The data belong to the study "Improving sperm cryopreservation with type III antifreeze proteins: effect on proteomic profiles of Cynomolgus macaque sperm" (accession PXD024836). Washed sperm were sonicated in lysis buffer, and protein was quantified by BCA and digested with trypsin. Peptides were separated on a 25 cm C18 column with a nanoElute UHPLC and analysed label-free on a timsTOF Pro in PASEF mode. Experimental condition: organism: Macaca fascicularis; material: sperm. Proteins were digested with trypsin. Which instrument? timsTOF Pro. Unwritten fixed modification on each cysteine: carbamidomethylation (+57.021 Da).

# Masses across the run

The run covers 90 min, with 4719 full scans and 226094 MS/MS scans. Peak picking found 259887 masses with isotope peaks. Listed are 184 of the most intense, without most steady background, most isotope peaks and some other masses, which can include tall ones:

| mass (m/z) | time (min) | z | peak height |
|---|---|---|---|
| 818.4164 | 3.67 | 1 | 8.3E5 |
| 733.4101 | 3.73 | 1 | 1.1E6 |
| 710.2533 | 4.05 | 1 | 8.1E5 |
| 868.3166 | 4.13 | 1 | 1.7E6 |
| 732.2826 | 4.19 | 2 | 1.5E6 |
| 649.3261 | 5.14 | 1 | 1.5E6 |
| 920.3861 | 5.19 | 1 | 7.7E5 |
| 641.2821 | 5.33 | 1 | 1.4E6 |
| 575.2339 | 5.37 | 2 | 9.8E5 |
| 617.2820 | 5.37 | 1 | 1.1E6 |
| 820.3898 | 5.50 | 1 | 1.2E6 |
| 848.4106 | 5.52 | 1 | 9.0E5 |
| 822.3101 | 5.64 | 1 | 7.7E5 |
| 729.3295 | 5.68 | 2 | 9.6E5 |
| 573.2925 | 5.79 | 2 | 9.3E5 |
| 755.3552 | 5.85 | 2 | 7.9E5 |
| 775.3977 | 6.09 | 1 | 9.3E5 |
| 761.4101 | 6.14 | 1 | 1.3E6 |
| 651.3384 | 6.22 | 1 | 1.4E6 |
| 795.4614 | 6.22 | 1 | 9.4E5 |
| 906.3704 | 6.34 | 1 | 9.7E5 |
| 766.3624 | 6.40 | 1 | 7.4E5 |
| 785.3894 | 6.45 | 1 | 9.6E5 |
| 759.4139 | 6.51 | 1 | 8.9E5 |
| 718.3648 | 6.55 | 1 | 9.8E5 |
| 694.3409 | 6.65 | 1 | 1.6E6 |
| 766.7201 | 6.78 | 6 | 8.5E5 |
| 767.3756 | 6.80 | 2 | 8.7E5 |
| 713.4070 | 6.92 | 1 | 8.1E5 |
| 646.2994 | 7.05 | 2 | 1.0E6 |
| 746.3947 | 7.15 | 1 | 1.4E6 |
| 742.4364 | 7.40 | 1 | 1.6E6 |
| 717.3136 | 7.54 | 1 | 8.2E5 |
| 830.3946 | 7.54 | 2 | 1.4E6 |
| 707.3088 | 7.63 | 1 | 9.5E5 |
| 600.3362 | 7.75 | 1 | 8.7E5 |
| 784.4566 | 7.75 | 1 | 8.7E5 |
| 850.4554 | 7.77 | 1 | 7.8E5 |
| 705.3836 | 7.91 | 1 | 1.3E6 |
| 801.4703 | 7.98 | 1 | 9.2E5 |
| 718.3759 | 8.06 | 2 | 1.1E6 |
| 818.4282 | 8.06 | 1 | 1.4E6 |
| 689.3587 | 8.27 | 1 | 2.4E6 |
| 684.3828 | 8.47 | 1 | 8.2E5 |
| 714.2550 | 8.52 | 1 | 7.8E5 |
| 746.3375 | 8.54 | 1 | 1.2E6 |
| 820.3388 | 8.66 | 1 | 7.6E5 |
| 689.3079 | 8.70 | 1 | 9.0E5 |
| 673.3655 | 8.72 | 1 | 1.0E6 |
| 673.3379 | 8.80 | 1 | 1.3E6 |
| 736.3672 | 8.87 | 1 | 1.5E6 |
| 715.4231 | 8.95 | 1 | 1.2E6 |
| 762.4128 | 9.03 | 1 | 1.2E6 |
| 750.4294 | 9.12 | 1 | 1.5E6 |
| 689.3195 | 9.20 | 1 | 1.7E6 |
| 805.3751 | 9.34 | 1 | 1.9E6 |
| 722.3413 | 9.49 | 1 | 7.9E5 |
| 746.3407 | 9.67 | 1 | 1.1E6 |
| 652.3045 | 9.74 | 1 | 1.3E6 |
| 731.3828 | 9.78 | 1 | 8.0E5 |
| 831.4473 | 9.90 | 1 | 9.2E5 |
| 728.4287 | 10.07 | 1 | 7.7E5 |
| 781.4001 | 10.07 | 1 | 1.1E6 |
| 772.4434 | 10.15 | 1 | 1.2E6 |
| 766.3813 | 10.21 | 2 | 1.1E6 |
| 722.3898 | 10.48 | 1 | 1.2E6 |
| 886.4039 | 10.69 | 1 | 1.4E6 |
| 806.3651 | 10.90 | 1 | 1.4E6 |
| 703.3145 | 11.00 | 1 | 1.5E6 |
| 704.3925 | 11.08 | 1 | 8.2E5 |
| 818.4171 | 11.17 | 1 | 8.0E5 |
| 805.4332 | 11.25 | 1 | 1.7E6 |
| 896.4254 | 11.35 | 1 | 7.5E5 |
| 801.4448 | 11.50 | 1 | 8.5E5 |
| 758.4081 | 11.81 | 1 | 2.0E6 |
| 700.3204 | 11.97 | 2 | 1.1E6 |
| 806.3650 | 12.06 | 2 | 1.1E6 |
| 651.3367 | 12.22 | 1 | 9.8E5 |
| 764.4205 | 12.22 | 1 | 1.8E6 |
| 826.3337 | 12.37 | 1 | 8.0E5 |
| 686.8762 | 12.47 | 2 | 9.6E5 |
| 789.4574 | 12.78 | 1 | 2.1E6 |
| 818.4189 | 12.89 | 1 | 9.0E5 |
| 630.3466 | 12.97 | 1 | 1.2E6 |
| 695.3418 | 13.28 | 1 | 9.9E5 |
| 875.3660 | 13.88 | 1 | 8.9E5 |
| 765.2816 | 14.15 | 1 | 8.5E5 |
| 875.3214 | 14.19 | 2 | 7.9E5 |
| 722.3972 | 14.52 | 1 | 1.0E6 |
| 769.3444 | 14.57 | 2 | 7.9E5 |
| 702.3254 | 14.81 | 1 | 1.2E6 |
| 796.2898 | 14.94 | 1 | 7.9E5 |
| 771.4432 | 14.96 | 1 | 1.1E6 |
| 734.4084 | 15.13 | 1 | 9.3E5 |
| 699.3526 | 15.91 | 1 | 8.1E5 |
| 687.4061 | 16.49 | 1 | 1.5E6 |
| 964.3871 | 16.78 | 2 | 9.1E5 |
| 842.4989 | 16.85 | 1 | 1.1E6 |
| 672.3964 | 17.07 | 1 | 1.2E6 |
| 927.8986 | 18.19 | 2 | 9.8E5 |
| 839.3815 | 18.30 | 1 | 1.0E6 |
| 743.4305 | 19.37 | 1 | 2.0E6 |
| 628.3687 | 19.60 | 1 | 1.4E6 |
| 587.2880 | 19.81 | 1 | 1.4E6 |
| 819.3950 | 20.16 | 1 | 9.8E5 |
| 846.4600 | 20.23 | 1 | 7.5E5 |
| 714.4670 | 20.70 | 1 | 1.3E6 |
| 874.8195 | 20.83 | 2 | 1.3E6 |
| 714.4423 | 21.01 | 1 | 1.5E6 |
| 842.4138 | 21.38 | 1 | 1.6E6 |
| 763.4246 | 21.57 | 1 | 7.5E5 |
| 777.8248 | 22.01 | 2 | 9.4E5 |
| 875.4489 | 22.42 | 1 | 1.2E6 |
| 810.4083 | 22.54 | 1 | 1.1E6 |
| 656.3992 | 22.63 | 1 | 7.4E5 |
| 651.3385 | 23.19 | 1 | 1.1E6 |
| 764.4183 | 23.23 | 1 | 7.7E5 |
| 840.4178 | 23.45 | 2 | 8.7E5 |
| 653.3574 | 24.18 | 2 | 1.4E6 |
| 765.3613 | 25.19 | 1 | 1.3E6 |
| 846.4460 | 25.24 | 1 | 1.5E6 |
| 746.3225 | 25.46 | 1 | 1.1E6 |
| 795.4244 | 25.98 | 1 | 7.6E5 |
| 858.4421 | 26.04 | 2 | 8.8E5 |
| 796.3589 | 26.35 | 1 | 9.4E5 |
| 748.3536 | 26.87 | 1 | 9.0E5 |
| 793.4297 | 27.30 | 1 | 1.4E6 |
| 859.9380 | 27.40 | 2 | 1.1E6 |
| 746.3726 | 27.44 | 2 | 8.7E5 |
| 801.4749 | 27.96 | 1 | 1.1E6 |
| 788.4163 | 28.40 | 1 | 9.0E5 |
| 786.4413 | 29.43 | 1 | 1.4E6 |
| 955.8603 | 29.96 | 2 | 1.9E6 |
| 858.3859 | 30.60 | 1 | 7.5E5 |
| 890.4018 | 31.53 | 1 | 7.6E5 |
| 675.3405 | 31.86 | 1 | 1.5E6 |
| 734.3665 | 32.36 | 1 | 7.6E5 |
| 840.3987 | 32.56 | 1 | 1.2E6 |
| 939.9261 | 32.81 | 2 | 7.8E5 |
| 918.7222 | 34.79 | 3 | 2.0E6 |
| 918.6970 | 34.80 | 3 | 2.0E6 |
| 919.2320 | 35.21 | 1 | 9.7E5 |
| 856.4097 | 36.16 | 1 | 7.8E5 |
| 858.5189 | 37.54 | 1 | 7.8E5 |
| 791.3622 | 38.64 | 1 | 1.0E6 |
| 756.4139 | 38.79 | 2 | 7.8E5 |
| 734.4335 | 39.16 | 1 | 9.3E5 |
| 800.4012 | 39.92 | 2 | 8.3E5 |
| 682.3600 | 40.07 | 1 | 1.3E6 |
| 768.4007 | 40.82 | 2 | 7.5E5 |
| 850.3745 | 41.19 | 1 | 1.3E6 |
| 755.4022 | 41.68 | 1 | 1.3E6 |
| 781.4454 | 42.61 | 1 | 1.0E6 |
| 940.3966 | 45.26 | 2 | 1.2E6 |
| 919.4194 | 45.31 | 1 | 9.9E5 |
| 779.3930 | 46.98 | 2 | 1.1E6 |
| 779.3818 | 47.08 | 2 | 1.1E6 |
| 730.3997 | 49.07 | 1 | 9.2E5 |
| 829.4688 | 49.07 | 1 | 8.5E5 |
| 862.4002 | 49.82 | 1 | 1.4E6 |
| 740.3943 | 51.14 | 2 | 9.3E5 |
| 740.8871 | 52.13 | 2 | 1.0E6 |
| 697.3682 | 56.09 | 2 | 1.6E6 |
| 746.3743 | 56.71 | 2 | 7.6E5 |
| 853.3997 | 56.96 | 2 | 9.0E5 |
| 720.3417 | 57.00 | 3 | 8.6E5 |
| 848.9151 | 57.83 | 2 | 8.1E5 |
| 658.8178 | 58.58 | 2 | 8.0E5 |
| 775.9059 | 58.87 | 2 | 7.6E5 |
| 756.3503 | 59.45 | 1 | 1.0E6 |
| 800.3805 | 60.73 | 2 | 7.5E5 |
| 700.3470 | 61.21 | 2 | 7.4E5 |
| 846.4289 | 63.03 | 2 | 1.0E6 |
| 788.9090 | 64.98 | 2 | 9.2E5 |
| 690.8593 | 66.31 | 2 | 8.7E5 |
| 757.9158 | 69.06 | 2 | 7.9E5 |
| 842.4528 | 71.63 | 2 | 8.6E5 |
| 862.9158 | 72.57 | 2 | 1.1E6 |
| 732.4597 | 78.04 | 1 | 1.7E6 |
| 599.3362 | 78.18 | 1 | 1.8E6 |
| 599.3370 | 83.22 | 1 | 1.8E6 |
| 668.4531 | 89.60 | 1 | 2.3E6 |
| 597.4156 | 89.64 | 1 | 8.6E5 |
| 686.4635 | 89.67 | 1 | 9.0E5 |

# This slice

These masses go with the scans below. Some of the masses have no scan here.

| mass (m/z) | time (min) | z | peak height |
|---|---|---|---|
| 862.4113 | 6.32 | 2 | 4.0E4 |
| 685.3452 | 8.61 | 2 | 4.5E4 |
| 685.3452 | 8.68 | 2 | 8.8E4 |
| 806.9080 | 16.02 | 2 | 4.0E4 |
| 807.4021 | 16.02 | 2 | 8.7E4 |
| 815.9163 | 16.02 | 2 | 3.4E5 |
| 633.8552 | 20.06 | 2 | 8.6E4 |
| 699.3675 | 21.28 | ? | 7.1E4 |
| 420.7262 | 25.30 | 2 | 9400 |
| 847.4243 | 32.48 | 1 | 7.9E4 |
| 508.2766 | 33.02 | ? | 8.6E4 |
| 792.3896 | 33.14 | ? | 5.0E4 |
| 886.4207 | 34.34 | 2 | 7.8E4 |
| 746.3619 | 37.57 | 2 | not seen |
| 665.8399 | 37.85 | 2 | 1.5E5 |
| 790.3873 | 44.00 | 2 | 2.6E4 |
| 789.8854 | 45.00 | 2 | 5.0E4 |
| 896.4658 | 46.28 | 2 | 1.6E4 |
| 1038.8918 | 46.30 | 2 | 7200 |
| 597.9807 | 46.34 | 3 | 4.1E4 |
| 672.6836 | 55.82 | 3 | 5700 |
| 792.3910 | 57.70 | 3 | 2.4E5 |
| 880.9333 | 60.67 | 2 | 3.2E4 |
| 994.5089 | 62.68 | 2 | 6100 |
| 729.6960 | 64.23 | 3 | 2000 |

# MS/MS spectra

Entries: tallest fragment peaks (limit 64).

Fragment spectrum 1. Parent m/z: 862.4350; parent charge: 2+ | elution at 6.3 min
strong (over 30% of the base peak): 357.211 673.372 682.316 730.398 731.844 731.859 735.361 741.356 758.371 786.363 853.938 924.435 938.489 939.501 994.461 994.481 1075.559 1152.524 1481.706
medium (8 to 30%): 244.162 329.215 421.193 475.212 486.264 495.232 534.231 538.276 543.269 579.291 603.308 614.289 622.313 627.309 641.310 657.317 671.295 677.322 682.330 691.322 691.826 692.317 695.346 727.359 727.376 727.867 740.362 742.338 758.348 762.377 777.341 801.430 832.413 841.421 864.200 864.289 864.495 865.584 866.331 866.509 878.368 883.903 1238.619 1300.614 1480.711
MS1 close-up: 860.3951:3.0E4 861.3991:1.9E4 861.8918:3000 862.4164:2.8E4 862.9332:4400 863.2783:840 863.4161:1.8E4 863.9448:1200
Assigned peaks: y2 +PK (244.162); y6 (673.372); y7 +G (730.398); y8 +A (801.430); y9 +H (938.489); y10 +H (1075.559); y10++ (538.276); y11 +Y (1238.619); y14++ +GVE (762.377); b4 (357.211); b5 +E (486.264); b7 +YH (786.363); b9 +HA (994.481); b11 +GT (1152.524); b13++ +QT (691.322); b14 +V (1480.711); b13-H2O++ (682.330); b14-H2O++ (731.859); a4 (329.215); a7 (758.371); precursor-NH3++ (853.938); b13++ isotope (691.826); b14 isotope (1481.706)
Top hit: VTGVEYHHAGTQTVPK
Certainty: 99%

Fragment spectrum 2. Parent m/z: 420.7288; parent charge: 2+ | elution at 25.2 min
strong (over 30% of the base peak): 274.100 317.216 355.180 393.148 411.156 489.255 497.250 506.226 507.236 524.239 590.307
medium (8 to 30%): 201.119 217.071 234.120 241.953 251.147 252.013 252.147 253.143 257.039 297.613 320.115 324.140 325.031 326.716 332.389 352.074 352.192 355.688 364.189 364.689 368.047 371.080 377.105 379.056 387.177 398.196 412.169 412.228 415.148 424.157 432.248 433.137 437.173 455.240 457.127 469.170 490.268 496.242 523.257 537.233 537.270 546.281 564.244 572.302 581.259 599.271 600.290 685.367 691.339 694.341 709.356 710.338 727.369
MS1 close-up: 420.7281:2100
Assigned peaks: y3 +IGK (317.216); y4 +D (432.248); y5 +G (489.255); y6 +T (590.307); y7 +H (727.369); y7++ (364.189); b2 +LH (251.147); b3 +T (352.192); b5 +GD (524.239); b7 +IG (694.341); y6-H2O (572.302); y7-H2O (709.356); y7-NH3 (710.338); y7-H2O++ (355.180); b5-H2O (506.226); a5 (496.242); int TGD (274.100); int HTGD (411.156)
Top hit: LHTGDIGK
Certainty: 98%

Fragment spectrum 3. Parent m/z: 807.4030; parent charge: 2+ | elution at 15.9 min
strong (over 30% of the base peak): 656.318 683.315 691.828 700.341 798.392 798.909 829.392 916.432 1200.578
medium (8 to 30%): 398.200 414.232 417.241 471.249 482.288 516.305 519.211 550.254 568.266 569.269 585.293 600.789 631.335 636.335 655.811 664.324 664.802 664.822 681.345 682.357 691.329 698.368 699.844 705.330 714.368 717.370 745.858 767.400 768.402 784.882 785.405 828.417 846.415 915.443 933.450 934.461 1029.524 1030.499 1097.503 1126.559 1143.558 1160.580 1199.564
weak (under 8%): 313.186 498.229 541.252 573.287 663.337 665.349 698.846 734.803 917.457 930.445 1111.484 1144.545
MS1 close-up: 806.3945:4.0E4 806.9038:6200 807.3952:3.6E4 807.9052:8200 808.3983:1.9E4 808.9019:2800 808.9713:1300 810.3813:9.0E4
Assigned peaks: y4 (417.241); y5 +V (516.305); y6 +D (631.335); y8 +N[Ammonia-loss]T (829.392); y9 +S (916.432); y10 +L (1029.524); y11 +N (1143.558); y12 +G (1200.578); y12++ (600.789); y13++ +Q (664.822); y14++ +A (700.341); b4 (414.232); b5 +G (471.249); b6 +N (585.293); b7 +L (698.368); b8 +S (785.405); y7-H2O (714.368); y13-H2O++ (655.811); y13-NH3++ (656.318); y14-H2O++ (691.329); y14-NH3++ (691.828); b6-NH3 (568.266); b7-NH3 (681.345); b8-H2O (767.400); precursor-H2O++ (798.392); precursor-NH3++ (798.909); int IAQ (313.186)
Top hit: TIAQGNLSN[Ammonia-loss]TDVQAAK
Certainty: 60%
Close rivals: TIAQGN[Ammonia-loss]LSNTDVQAAK [10%]

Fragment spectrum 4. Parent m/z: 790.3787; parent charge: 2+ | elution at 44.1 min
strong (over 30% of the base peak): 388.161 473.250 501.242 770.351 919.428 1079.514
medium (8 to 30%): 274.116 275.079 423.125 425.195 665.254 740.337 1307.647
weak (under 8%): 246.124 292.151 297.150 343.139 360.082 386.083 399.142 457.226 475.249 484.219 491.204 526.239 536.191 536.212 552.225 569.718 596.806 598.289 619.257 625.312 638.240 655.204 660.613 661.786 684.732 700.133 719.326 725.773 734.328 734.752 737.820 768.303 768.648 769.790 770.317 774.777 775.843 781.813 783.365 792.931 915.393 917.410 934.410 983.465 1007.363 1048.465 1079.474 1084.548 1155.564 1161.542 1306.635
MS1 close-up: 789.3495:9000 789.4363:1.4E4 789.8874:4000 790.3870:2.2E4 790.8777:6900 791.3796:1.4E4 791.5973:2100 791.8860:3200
Assigned peaks: y3 +N[Deamidated]YK (425.195); y4 +T (526.239); y5 +V (625.312); y6 +D (740.337); y9 +PLE (1079.514); y10++ +I (596.806); y11 +N (1306.635); b2 +LC (274.116); b3 +N (388.161); b4 +I (501.242); b5 +P (598.289); b10 (1155.564); b4-NH3 (484.219); a2 (246.124); a4 (473.250); int CN (275.079); int LEDV (457.226); y11 isotope (1307.647)
Top hit: LCNIPLEDVTN[Deamidated]YK
Certainty: 80%

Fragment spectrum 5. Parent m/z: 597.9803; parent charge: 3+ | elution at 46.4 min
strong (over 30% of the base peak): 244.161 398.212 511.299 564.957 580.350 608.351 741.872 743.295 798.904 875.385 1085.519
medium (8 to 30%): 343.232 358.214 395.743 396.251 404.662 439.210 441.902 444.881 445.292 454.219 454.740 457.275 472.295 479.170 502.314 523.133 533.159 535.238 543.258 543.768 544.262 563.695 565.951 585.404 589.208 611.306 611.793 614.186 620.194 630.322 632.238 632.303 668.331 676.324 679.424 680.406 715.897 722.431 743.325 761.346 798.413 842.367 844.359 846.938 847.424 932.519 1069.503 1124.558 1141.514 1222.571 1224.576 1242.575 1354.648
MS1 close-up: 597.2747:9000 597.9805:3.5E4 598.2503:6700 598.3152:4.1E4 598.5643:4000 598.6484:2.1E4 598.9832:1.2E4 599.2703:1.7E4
Assigned peaks: y2 +PK (244.161); y3 +V (343.232); y5 +CE (632.303); y6 +E (761.346); y7 +N (875.385); y9 +PL (1085.519); y9++ (543.258); y10 +H (1222.571); y10++ (611.793); y11++ +L (668.331); y12++ +F (741.872); y13++ +L (798.413); y14++ +P (846.938); y14+++ (564.957); b4 (457.275); y6-H2O (743.325); int FLH (398.212); int LFLH (511.299); int NECE (533.159); int PLFLH (608.351); int PLNECE (743.295)
Top hit: VPLFLHPLNECEVPK
Certainty: 99%

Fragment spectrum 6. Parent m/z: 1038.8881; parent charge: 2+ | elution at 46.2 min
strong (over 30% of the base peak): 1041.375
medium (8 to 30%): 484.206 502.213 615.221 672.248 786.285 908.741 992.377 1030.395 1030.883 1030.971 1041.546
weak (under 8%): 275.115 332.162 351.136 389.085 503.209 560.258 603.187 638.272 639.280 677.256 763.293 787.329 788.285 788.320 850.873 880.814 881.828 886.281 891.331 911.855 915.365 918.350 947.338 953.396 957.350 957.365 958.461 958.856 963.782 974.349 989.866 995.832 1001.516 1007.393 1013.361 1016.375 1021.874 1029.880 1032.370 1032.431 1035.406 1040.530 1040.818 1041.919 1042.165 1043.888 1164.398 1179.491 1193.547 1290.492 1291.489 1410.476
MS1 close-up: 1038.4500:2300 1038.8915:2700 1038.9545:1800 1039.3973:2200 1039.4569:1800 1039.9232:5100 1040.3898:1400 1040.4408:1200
Assigned peaks: y6 (615.221); y7 +G (672.248); y9 +GG (786.285); y11 +GM (974.349); y15 (1290.492); b4 (502.213); b7 +PGM (787.329); b13 (1291.489); b4-H2O (484.206); b6-H2O (638.272); b20-H2O++ (881.828); b21-H2O++ (947.338); precursor-H2O++ (1029.880); precursor-NH3++ (1030.395)
Top hit: EEKDPGMGAMGGMGGGM[Oxidation]GGGMF
Certainty: 45%
Close rivals: EEKDPGMGAMGGMGGGMGGGM[Oxidation]F [40%]

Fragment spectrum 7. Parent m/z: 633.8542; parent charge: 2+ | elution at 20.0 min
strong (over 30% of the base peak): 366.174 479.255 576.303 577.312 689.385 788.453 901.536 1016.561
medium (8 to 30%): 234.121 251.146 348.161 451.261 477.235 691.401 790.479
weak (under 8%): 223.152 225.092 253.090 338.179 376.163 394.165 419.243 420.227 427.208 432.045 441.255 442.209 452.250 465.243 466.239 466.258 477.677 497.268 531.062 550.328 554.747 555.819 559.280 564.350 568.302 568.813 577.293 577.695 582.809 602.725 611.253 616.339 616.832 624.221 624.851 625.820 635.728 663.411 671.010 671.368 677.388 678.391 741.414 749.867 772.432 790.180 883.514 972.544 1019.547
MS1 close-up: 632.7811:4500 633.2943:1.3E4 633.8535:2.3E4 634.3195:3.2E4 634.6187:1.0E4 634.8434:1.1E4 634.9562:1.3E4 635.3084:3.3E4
Assigned peaks: y5 (477.235); y6 +V (576.303); y7 +L (689.385); y8 +V (788.453); y9 +I (901.536); y10 +D (1016.561); y11++ +H (577.312); b2 +IH (251.146); b3 +D (366.174); b4 +I (479.255); b6 +VL (691.401); b7 +V (790.479); y6-NH3 (559.280); y11-H2O++ (568.302); b3-H2O (348.161); a2 (223.152); a3 (338.179); a4 (451.261); a6 (663.411); precursor-H2O++ (624.851); int HD (253.090); int HDIV (465.243)
Top hit: IHDIVLVGGSTR
Certainty: 50%
Close rivals: IHDLVLVGGSTR [50%]

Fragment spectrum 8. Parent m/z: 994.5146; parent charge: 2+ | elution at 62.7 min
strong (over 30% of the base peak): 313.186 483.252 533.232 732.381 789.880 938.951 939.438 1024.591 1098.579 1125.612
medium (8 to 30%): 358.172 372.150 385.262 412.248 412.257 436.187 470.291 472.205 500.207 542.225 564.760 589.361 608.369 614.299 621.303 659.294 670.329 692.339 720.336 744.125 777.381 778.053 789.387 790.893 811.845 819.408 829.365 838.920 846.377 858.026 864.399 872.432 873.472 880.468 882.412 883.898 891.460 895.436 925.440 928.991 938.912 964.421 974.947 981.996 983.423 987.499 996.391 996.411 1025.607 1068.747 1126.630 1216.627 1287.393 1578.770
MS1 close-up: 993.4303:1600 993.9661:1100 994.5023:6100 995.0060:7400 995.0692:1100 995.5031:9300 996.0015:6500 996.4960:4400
Assigned peaks: y11 (1098.579); b5 (470.291); b7 +FD (732.381); b10 +SAP (987.499)
Top hit: VVGTIFDSAPGDSNLVGALR
Certainty: 60%

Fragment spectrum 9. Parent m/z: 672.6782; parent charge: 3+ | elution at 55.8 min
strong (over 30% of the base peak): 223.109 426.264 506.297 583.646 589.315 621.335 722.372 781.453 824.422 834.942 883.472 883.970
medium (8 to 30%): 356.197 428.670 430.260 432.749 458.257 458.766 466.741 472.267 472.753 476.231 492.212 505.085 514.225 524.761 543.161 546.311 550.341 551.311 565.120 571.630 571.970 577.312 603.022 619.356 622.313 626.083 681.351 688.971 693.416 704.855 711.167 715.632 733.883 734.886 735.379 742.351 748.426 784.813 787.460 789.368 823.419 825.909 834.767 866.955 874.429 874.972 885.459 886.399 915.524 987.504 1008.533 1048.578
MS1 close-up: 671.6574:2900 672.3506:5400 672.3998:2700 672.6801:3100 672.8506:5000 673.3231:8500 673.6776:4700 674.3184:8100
Assigned peaks: y4 (506.297); y5 +D (621.335); y6 +T (722.372); y7 +T (823.419); y11++ (622.313); y13++ +KP (734.886); y15++ +SL (834.942); y16++ +P (883.472); y16+++ (589.315); b9++ (472.267); y16-NH3++ (874.972); a2 (223.109); int PSLK (426.264); y16++ isotope (883.970)
Top hit: SYPSLKPLGSYTTDFLAR
Certainty: 90%

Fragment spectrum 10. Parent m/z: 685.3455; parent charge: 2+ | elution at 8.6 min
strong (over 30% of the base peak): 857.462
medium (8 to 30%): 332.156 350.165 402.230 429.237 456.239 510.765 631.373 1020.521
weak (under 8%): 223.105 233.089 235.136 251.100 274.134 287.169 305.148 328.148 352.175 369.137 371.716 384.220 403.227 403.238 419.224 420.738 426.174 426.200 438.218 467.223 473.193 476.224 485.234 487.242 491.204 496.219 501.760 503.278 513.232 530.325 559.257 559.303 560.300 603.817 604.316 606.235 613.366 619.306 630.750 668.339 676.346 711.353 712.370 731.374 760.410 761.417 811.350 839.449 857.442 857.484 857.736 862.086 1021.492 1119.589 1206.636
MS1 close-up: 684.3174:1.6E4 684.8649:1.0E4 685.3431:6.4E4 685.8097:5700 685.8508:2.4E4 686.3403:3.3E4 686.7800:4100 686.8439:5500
Assigned peaks: y4 (402.230); y5 +K (530.325); y6 +T (631.373); y7 +E (760.410); y8 +P (857.462); y8++ (429.237); y9 +Y (1020.521); y9++ (510.765); y10 +V (1119.589); y10++ (560.300); y11 +S (1206.636); y11++ (603.817); b2 +YS (251.100); b3 +V (350.165); b4 +Y (513.232); y3-H2O (287.169); y4-H2O (384.220); y6-H2O (613.366); y8-H2O (839.449); y9-H2O++ (501.760); b2-H2O (233.089); b3-H2O (332.156); b8-NH3++ (476.224); a2 (223.105); a4 (485.234); precursor-H2O++ (676.346); int PET (328.148); int PETK (456.239); y11++ isotope (604.316)
Top hit: YSVYPETKPSAK
Certainty: 99%

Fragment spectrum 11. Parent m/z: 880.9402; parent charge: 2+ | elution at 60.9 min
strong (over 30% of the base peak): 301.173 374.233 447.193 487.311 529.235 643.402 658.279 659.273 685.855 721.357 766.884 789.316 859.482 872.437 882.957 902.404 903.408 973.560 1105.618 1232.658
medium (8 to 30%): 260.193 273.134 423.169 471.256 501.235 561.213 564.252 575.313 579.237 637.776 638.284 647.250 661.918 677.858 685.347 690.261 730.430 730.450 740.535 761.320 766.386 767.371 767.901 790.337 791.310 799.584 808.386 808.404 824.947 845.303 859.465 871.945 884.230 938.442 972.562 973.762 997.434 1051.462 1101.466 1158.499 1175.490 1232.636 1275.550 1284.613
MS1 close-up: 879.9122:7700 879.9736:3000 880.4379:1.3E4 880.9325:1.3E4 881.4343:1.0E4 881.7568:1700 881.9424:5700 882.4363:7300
Assigned peaks: y2 +LK (260.193); y3 +N (374.233); y4 +I (487.311); y6 +GV (643.402); y7 +S (730.450); y8 +E (859.482); y9 +I (972.562); y11 +EM (1232.658); y12++ +H (685.347); y13++ +Y (766.884); b4 (529.235); b5 +E (658.279); b6 +M (789.316); b7 +I (902.404); b10 +ESG (1175.490); b11++ +V (637.776); b10-H2O++ (579.237); a6 (761.320); precursor-H2O++ (871.945); precursor-NH3++ (872.437); b11++ isotope (638.284)
Top hit: DLYHEMIESGVINLK
Certainty: 99%

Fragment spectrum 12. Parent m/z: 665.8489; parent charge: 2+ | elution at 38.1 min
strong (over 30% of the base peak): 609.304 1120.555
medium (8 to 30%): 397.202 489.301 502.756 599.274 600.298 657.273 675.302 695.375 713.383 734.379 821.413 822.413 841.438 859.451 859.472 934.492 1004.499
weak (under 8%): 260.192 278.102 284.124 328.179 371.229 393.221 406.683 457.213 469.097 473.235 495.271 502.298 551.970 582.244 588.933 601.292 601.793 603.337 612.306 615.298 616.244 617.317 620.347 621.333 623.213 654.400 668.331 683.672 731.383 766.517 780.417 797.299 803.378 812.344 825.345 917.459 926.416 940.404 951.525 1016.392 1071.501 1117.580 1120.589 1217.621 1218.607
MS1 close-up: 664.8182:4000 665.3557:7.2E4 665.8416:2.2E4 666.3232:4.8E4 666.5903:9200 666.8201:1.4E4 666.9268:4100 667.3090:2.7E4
Assigned peaks: y2 +LK (260.192); y4 +TQ (489.301); y5 +M (620.347); y6 +N (734.379); y7 +S (821.413); y8 +L (934.492); y10 +GE (1120.555); y11 +P (1217.621); y11++ (609.304); b4 (397.202); b10 (1071.501); y3-NH3 (371.229); y8-NH3 (917.459); y11-H2O++ (600.298); b9-NH3 (926.416)
Top hit: LPGELSNMTQLK
Certainty: 99%

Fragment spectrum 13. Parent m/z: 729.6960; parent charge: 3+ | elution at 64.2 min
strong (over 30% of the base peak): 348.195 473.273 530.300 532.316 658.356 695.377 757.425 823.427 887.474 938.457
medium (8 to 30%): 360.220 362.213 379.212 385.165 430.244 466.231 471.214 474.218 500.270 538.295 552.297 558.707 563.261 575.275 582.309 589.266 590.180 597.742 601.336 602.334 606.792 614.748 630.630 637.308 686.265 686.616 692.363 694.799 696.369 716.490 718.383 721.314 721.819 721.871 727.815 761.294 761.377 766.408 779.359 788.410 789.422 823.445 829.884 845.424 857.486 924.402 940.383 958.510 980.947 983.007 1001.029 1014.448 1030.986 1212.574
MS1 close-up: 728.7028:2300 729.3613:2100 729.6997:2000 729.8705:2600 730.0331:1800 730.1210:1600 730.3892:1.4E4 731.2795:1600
Assigned peaks: y4 (532.316); y5 +Y (695.377); y5++ (348.195); y6 +A (766.408); y7 +G (823.445); y8 +D (938.457); b3 +VFL (360.220); b7 (788.410); b8 +V (887.474); b9 +A (958.510); y10-NH3 (1212.574)
Top hit: VFLLGEEVAQYDGAYK[Carbamyl]VSR
Certainty: 40%

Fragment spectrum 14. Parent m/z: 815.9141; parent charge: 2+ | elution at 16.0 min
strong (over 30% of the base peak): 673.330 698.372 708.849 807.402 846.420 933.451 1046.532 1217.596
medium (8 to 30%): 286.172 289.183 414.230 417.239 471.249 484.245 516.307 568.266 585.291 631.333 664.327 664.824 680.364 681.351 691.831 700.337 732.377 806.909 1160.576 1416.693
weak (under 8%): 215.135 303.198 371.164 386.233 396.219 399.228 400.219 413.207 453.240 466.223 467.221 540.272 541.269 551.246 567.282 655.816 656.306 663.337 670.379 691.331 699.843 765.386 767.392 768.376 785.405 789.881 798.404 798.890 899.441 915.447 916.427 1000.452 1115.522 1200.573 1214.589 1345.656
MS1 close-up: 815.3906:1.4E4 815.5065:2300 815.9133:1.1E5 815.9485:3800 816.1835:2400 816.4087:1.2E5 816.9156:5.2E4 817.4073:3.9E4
Assigned peaks: y3 +AAK (289.183); y4 +Q (417.239); y5 +V (516.307); y6 +D (631.333); y7 +T (732.377); y8 +N (846.420); y9 +S (933.451); y10 +L (1046.532); y11 +N (1160.576); y12 +G (1217.596); y13 +Q (1345.656); y13++ (673.330); y14 +A (1416.693); y14++ (708.849); y15++ +I (765.386); b2 +TI (215.135); b3 +A (286.172); b4 +Q (414.230); b5 +G (471.249); b6 +N (585.291); b7 +L (698.372); b8 +S (785.405); b9 +N (899.441); b11 +TD (1115.522); b12 +V (1214.589); y4-H2O (399.228); y4-NH3 (400.219); y9-H2O (915.447); y9-NH3 (916.427); y12-NH3 (1200.573); y13-H2O++ (664.327); y13-NH3++ (664.824); y14-H2O++ (699.843); y14-NH3++ (700.337); b4-H2O (396.219); b5-H2O (453.240); b6-H2O (567.282); b6-NH3 (568.266); b7-H2O (680.364); b7-NH3 (681.351); b8-H2O (767.392); b8-NH3 (768.376); a4 (386.233); a7 (670.379); precursor-H2O++ (806.909); precursor-NH3++ (807.402); int AQGN (371.164); int QGNL (413.207)
Top hit: TIAQGNLSNTDVQAAK
Certainty: 99%

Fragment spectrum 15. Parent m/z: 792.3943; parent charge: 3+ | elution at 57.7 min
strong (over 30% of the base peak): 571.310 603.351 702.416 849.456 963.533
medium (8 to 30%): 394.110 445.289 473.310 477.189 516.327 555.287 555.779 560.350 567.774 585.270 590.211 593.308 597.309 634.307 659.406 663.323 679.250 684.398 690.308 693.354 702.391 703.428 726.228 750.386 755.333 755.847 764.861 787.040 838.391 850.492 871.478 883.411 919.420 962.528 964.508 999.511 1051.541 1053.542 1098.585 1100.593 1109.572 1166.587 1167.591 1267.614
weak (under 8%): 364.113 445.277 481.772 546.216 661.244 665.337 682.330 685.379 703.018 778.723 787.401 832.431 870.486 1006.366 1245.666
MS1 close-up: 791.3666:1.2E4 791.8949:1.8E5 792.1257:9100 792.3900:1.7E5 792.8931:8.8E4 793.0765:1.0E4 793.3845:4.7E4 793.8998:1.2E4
Assigned peaks: -
Top hit: no reliable match

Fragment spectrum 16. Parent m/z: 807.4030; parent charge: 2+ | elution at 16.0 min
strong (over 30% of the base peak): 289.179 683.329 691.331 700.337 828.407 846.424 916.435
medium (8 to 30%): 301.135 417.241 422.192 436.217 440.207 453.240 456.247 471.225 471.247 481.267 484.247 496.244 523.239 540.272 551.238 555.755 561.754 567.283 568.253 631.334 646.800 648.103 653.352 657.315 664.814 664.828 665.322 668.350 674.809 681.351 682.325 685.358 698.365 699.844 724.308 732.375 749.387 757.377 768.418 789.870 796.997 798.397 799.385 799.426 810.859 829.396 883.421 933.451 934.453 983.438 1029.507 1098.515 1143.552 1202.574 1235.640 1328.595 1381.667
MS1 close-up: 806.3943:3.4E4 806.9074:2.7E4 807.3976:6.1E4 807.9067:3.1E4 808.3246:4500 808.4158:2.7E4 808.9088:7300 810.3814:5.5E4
Compared with scan 14, the neutral mass is about 17.02 Da lighter. Recurring here: that scan's b5, b7, y3, y4, y6 and y7. Moved by the same mass, divided by the ion's charge: scan 14's y8 to 829.396, y9 to 916.435, y10 to 1029.507, y11 to 1143.552, y13++ to 664.828.
Assigned peaks: y3 +AAK (289.179); y4 +Q (417.241); y6 +DV (631.334); y7 +T (732.375); y8 +N[Ammonia-loss] (829.396); y9 +S (916.435); y10 +L (1029.507); y11 +N (1143.552); y13++ +QG (664.828); y14++ +A (700.337); b5 (471.247); b7 +NL (698.365); y14-H2O (1381.667); y14-H2O++ (691.331); b5-H2O (453.240); b6-H2O (567.283); b7-NH3 (681.351); precursor-H2O++ (798.397)
Top hit: TIAQGNLSN[Ammonia-loss]TDVQAAK
Certainty: 65%

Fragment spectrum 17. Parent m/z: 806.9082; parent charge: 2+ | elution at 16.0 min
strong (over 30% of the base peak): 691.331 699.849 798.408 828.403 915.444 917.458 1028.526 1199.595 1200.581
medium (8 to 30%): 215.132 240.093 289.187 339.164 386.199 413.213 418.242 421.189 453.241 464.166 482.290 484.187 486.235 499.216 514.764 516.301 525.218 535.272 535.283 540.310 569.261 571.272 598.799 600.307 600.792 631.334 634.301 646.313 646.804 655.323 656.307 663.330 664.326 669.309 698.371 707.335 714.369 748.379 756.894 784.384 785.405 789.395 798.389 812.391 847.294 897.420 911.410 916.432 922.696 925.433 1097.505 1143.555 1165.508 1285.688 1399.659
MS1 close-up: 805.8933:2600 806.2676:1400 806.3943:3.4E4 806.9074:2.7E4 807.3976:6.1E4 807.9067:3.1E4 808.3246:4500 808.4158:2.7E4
Compared with scan 14, this peptide measures about 18.01 Da lighter. The peaks in common include that scan's b7, b8, y3, y5 and y6. Shifted by that mass: that scan's b11 to 1097.505, y7 to 714.369, y8 to 828.403, y9 to 915.444, y10 to 1028.526.
Assigned peaks: y3 +AAK (289.187); y5 +VQ (516.301); y6 +D (631.334); y7 +T[Dehydrated] (714.369); y8 +N (828.403); y9 +S (915.444); y10 +L (1028.526); y10++ (514.764); y12 +GN (1199.595); y12++ (600.307); y13++ +Q (664.326); y14++ +A (699.849); b7 (698.371); b8 +S (785.405); b11 +NT[Dehydrated]D (1097.505); y9-H2O (897.420); y13-H2O++ (655.323); y14-NH3++ (691.331); b5-H2O (453.241); precursor-NH3++ (798.408)
Top hit: TIAQGNLSNT[Dehydrated]DVQAAK
Certainty: 85%

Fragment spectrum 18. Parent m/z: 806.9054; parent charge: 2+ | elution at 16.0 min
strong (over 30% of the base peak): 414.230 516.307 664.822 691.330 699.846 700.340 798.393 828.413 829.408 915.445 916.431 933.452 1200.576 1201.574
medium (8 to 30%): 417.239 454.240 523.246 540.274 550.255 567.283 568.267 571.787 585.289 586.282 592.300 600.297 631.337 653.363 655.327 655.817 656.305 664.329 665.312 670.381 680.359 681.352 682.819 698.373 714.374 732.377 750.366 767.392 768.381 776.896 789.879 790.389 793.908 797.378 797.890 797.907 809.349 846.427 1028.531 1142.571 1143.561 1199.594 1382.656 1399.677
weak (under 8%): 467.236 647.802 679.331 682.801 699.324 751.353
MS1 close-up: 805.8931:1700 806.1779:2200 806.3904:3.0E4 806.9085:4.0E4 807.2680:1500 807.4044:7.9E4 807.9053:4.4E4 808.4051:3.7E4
Same precursor as scan 17 and at about the same time. A modification may sit on another residue here, which would move the fragments between the two sites. Recurring here: that scan's y5, y6, y9, y10, y12, y12++, y13++ and y14++.
Assigned peaks: y4 (417.239); y5 +V (516.307); y6 +D (631.337); y7 +T (732.377); y8 +N (846.427); y9 +S[Dehydrated] (915.445); y10 +L (1028.531); y11 +N (1142.571); y11++ (571.787); y12 +G (1199.594); y12++ (600.297); y13++ +Q (664.329); y14++ +A (699.846); b4 (414.230); b6 +GN (585.289); b7 +L (698.373); b8 +S[Dehydrated] (767.392); y7-H2O (714.374); y8-H2O (828.413); y8-NH3 (829.408); y13-H2O++ (655.327); y13-NH3++ (655.817); y14-NH3++ (691.330); b6-H2O (567.283); b6-NH3 (568.267); b7-H2O (680.359); b7-NH3 (681.352); b8-NH3 (750.366); a7 (670.381); precursor-H2O++ (797.907); precursor-NH3++ (798.393)
Top hit: TIAQGNLS[Dehydrated]NTDVQAAK
Certainty: 50%
Close rivals: TIAQGNLSNT[Dehydrated]DVQAAK [35%]

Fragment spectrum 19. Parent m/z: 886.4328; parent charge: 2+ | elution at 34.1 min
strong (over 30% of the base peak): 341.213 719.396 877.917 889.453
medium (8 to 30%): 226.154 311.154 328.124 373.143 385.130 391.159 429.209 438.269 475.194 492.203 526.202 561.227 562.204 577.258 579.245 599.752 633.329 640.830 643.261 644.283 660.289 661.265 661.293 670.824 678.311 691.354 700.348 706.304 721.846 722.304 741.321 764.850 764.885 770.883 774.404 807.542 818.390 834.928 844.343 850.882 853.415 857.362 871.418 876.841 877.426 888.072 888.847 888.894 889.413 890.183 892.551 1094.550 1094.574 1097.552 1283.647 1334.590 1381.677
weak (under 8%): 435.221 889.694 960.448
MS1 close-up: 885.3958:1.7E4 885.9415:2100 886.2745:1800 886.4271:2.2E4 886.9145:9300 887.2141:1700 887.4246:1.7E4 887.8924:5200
Assigned peaks: y3 +PPK (341.213); y4 +P (438.269); y7 +PPS (719.396); y10 +SCK (1094.574); y12++ +SV (640.830); y13 +T (1381.677); y13++ (691.354); y14++ +F (764.885); b3 +ENF (391.159); b4 +T (492.203); b5 +S (579.245); b6 +V (678.311); b12 (1334.590); b14++ +PP (764.850); y2-H2O (226.154); b3-H2O (373.143); b5-H2O (561.227); b5-NH3 (562.204); b6-H2O (660.289); b6-NH3 (661.293); precursor-H2O++ (877.426); precursor-NH3++ (877.917); int FTSV (435.221)
Top hit: ENFTSVSCKPPSPPPK
Certainty: 99%

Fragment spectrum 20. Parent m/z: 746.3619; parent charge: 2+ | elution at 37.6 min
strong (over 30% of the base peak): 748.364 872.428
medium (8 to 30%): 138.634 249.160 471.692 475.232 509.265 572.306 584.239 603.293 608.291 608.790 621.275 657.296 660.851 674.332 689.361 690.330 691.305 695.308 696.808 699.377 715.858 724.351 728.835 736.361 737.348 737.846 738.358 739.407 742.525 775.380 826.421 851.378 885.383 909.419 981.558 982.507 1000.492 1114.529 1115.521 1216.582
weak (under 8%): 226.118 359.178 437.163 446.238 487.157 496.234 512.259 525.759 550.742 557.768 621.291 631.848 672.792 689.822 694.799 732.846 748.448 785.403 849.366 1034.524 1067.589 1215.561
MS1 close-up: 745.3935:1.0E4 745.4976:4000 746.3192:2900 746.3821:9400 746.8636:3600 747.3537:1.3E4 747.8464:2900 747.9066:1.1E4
Assigned peaks: y3 +YHR (475.232); y4 +Q (603.293); y5 +A (674.332); y6 +T (775.380); y7 +P (872.428); y8 +Q (1000.492); y9 +N (1114.529); y9++ (557.768); y10++ +T (608.291); y11++ +Y (689.822); y5-NH3 (657.296); a2 (249.160); precursor-NH3++ (737.846); y10++ isotope (608.790)
Top hit: IYTNQPTAQYHR
Certainty: 99%

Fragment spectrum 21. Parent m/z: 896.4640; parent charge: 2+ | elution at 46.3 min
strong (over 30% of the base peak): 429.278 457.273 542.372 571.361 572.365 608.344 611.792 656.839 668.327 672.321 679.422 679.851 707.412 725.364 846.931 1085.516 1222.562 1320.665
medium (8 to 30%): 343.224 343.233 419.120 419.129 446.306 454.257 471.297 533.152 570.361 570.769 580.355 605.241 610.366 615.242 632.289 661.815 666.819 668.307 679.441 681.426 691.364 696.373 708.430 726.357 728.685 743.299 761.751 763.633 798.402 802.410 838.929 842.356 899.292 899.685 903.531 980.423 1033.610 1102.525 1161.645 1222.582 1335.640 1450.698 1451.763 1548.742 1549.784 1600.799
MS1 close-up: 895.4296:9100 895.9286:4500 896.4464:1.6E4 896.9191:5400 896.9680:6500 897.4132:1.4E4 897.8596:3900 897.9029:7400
Same neutral mass as scan 5, in a different charge state and at about the same time. Shared peaks include scan 5's y3, y5, y9, y10, y10++, y11++, y13++ and y14++.
Assigned peaks: y3 +VPK (343.233); y5 +CE (632.289); y9 (1085.516); y10 +H (1222.582); y10++ (611.792); y11 +L (1335.640); y11++ (668.327); y13++ +LF (798.402); y14++ +P (846.931); b4 (457.273); b5 +L (570.361); b6 +H (707.412); b11 (1320.665); b12++ +E (725.364); b13 +V (1548.742); y4-H2O (454.257); a4 (429.278); a6 (679.422); int ECE (419.120); int PLNECE (743.299)
Top hit: VPLFLHPLNECEVPK
Certainty: 99%

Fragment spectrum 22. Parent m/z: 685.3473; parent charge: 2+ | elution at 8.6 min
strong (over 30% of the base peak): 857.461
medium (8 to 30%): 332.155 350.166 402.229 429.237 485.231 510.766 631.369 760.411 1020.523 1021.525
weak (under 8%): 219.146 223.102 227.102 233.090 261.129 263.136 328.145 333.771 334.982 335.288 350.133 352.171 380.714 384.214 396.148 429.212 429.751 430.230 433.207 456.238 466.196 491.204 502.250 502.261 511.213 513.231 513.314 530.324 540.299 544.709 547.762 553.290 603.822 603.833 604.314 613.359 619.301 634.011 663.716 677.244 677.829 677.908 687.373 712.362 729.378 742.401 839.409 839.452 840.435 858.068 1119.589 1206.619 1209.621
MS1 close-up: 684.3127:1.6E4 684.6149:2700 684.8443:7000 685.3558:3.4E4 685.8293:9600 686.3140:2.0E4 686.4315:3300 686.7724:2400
Same precursor as scan 10 and at about the same time. Shared peaks include that scan's y7, y8, y8++, y9, y9++, y10, y11 and y11++.
Assigned peaks: y4 (402.229); y5 +K (530.324); y6 +T (631.369); y7 +E (760.411); y7++ (380.714); y8 +P (857.461); y8++ (429.237); y9 +Y (1020.523); y9++ (510.766); y10 +V (1119.589); y11 +S (1206.619); y11++ (603.822); b3 +YSV (350.166); b4 +Y (513.231); y4-H2O (384.214); y6-H2O (613.359); y7-H2O (742.401); y8-H2O (839.452); y8-NH3 (840.435); y9-NH3++ (502.250); b2-H2O (233.090); b3-H2O (332.155); a2 (223.102); a4 (485.231); int PE (227.102); int VY (263.136); int PET (328.145); int PETK (456.238); int YPET (491.204); int PETKP (553.290); y9 isotope (1021.525)
Top hit: YSVYPETKPSAK
Certainty: 99%

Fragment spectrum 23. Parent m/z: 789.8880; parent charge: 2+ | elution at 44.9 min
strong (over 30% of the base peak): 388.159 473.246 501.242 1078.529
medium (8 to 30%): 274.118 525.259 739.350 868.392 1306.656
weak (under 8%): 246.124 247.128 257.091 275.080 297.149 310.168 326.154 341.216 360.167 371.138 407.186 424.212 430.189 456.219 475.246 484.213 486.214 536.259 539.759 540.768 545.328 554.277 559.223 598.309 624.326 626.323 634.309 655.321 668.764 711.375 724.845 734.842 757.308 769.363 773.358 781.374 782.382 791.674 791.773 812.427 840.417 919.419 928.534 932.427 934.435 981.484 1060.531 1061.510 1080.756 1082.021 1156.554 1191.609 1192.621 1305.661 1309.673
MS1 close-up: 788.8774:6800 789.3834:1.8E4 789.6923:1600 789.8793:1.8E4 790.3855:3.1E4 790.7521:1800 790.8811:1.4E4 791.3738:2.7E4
Assigned peaks: y2 +YK (310.168); y3 +N (424.212); y4 +T (525.259); y5 +V (624.326); y6 +D (739.350); y7 +E (868.392); y9 +PL (1078.529); y10 +I (1191.609); y11 +N (1305.661); b2 +LC (274.118); b3 +N (388.159); b4 +I (501.242); b6 +PL (711.375); b7 +E (840.417); y3-NH3 (407.186); y9-NH3 (1061.510); b4-NH3 (484.213); a2 (246.124); a3 (360.167); a4 (473.246); a7 (812.427); precursor-NH3++ (781.374); int CN (275.080); int DVTN (430.189); int PLEDV (554.277); int PLEDVT (655.321); y10 isotope (1192.621); y11 isotope (1306.656)
Top hit: LCNIPLEDVTNYK
Certainty: 99%

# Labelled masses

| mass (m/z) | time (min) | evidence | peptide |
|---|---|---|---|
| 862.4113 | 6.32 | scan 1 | VTGVEYHHAGTQTVPK |
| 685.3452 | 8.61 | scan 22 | YSVYPETKPSAK |
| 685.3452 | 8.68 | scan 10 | YSVYPETKPSAK |
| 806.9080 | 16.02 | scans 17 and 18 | TIAQGNLSNT[Dehydrated]DVQAAK |
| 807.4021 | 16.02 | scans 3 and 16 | TIAQGNLSN[Ammonia-loss]TDVQAAK (uncertain) |
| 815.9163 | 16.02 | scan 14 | TIAQGNLSNTDVQAAK |
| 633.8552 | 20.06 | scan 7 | IHDIVLVGGSTR (I or L uncertain) |
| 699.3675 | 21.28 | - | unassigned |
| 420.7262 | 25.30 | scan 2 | LHTGDIGK |
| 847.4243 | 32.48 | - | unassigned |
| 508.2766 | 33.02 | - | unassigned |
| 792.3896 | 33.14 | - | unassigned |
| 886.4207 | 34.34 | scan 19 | ENFTSVSCKPPSPPPK |
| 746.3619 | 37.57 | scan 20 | IYTNQPTAQYHR |
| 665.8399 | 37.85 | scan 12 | LPGELSNMTQLK |
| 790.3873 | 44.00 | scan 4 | LCNIPLEDVTN[Deamidated]YK (uncertain) |
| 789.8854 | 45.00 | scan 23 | LCNIPLEDVTNYK |
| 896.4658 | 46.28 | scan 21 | VPLFLHPLNECEVPK |
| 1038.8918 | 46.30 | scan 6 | EEKDPGMGAMGGMGGGM[Oxidation]GGGMF (site uncertain) |
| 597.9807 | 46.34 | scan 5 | VPLFLHPLNECEVPK |
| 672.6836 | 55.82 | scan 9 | SYPSLKPLGSYTTDFLAR |
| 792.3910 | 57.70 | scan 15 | unassigned |
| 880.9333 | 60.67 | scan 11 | DLYHEMIESGVINLK |
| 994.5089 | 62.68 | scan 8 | VVGTIFDSAPGDSNLVGALR (uncertain) |
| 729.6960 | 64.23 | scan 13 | VFLLGEEVAQYDGAYK[Carbamyl]VSR (only a guess) |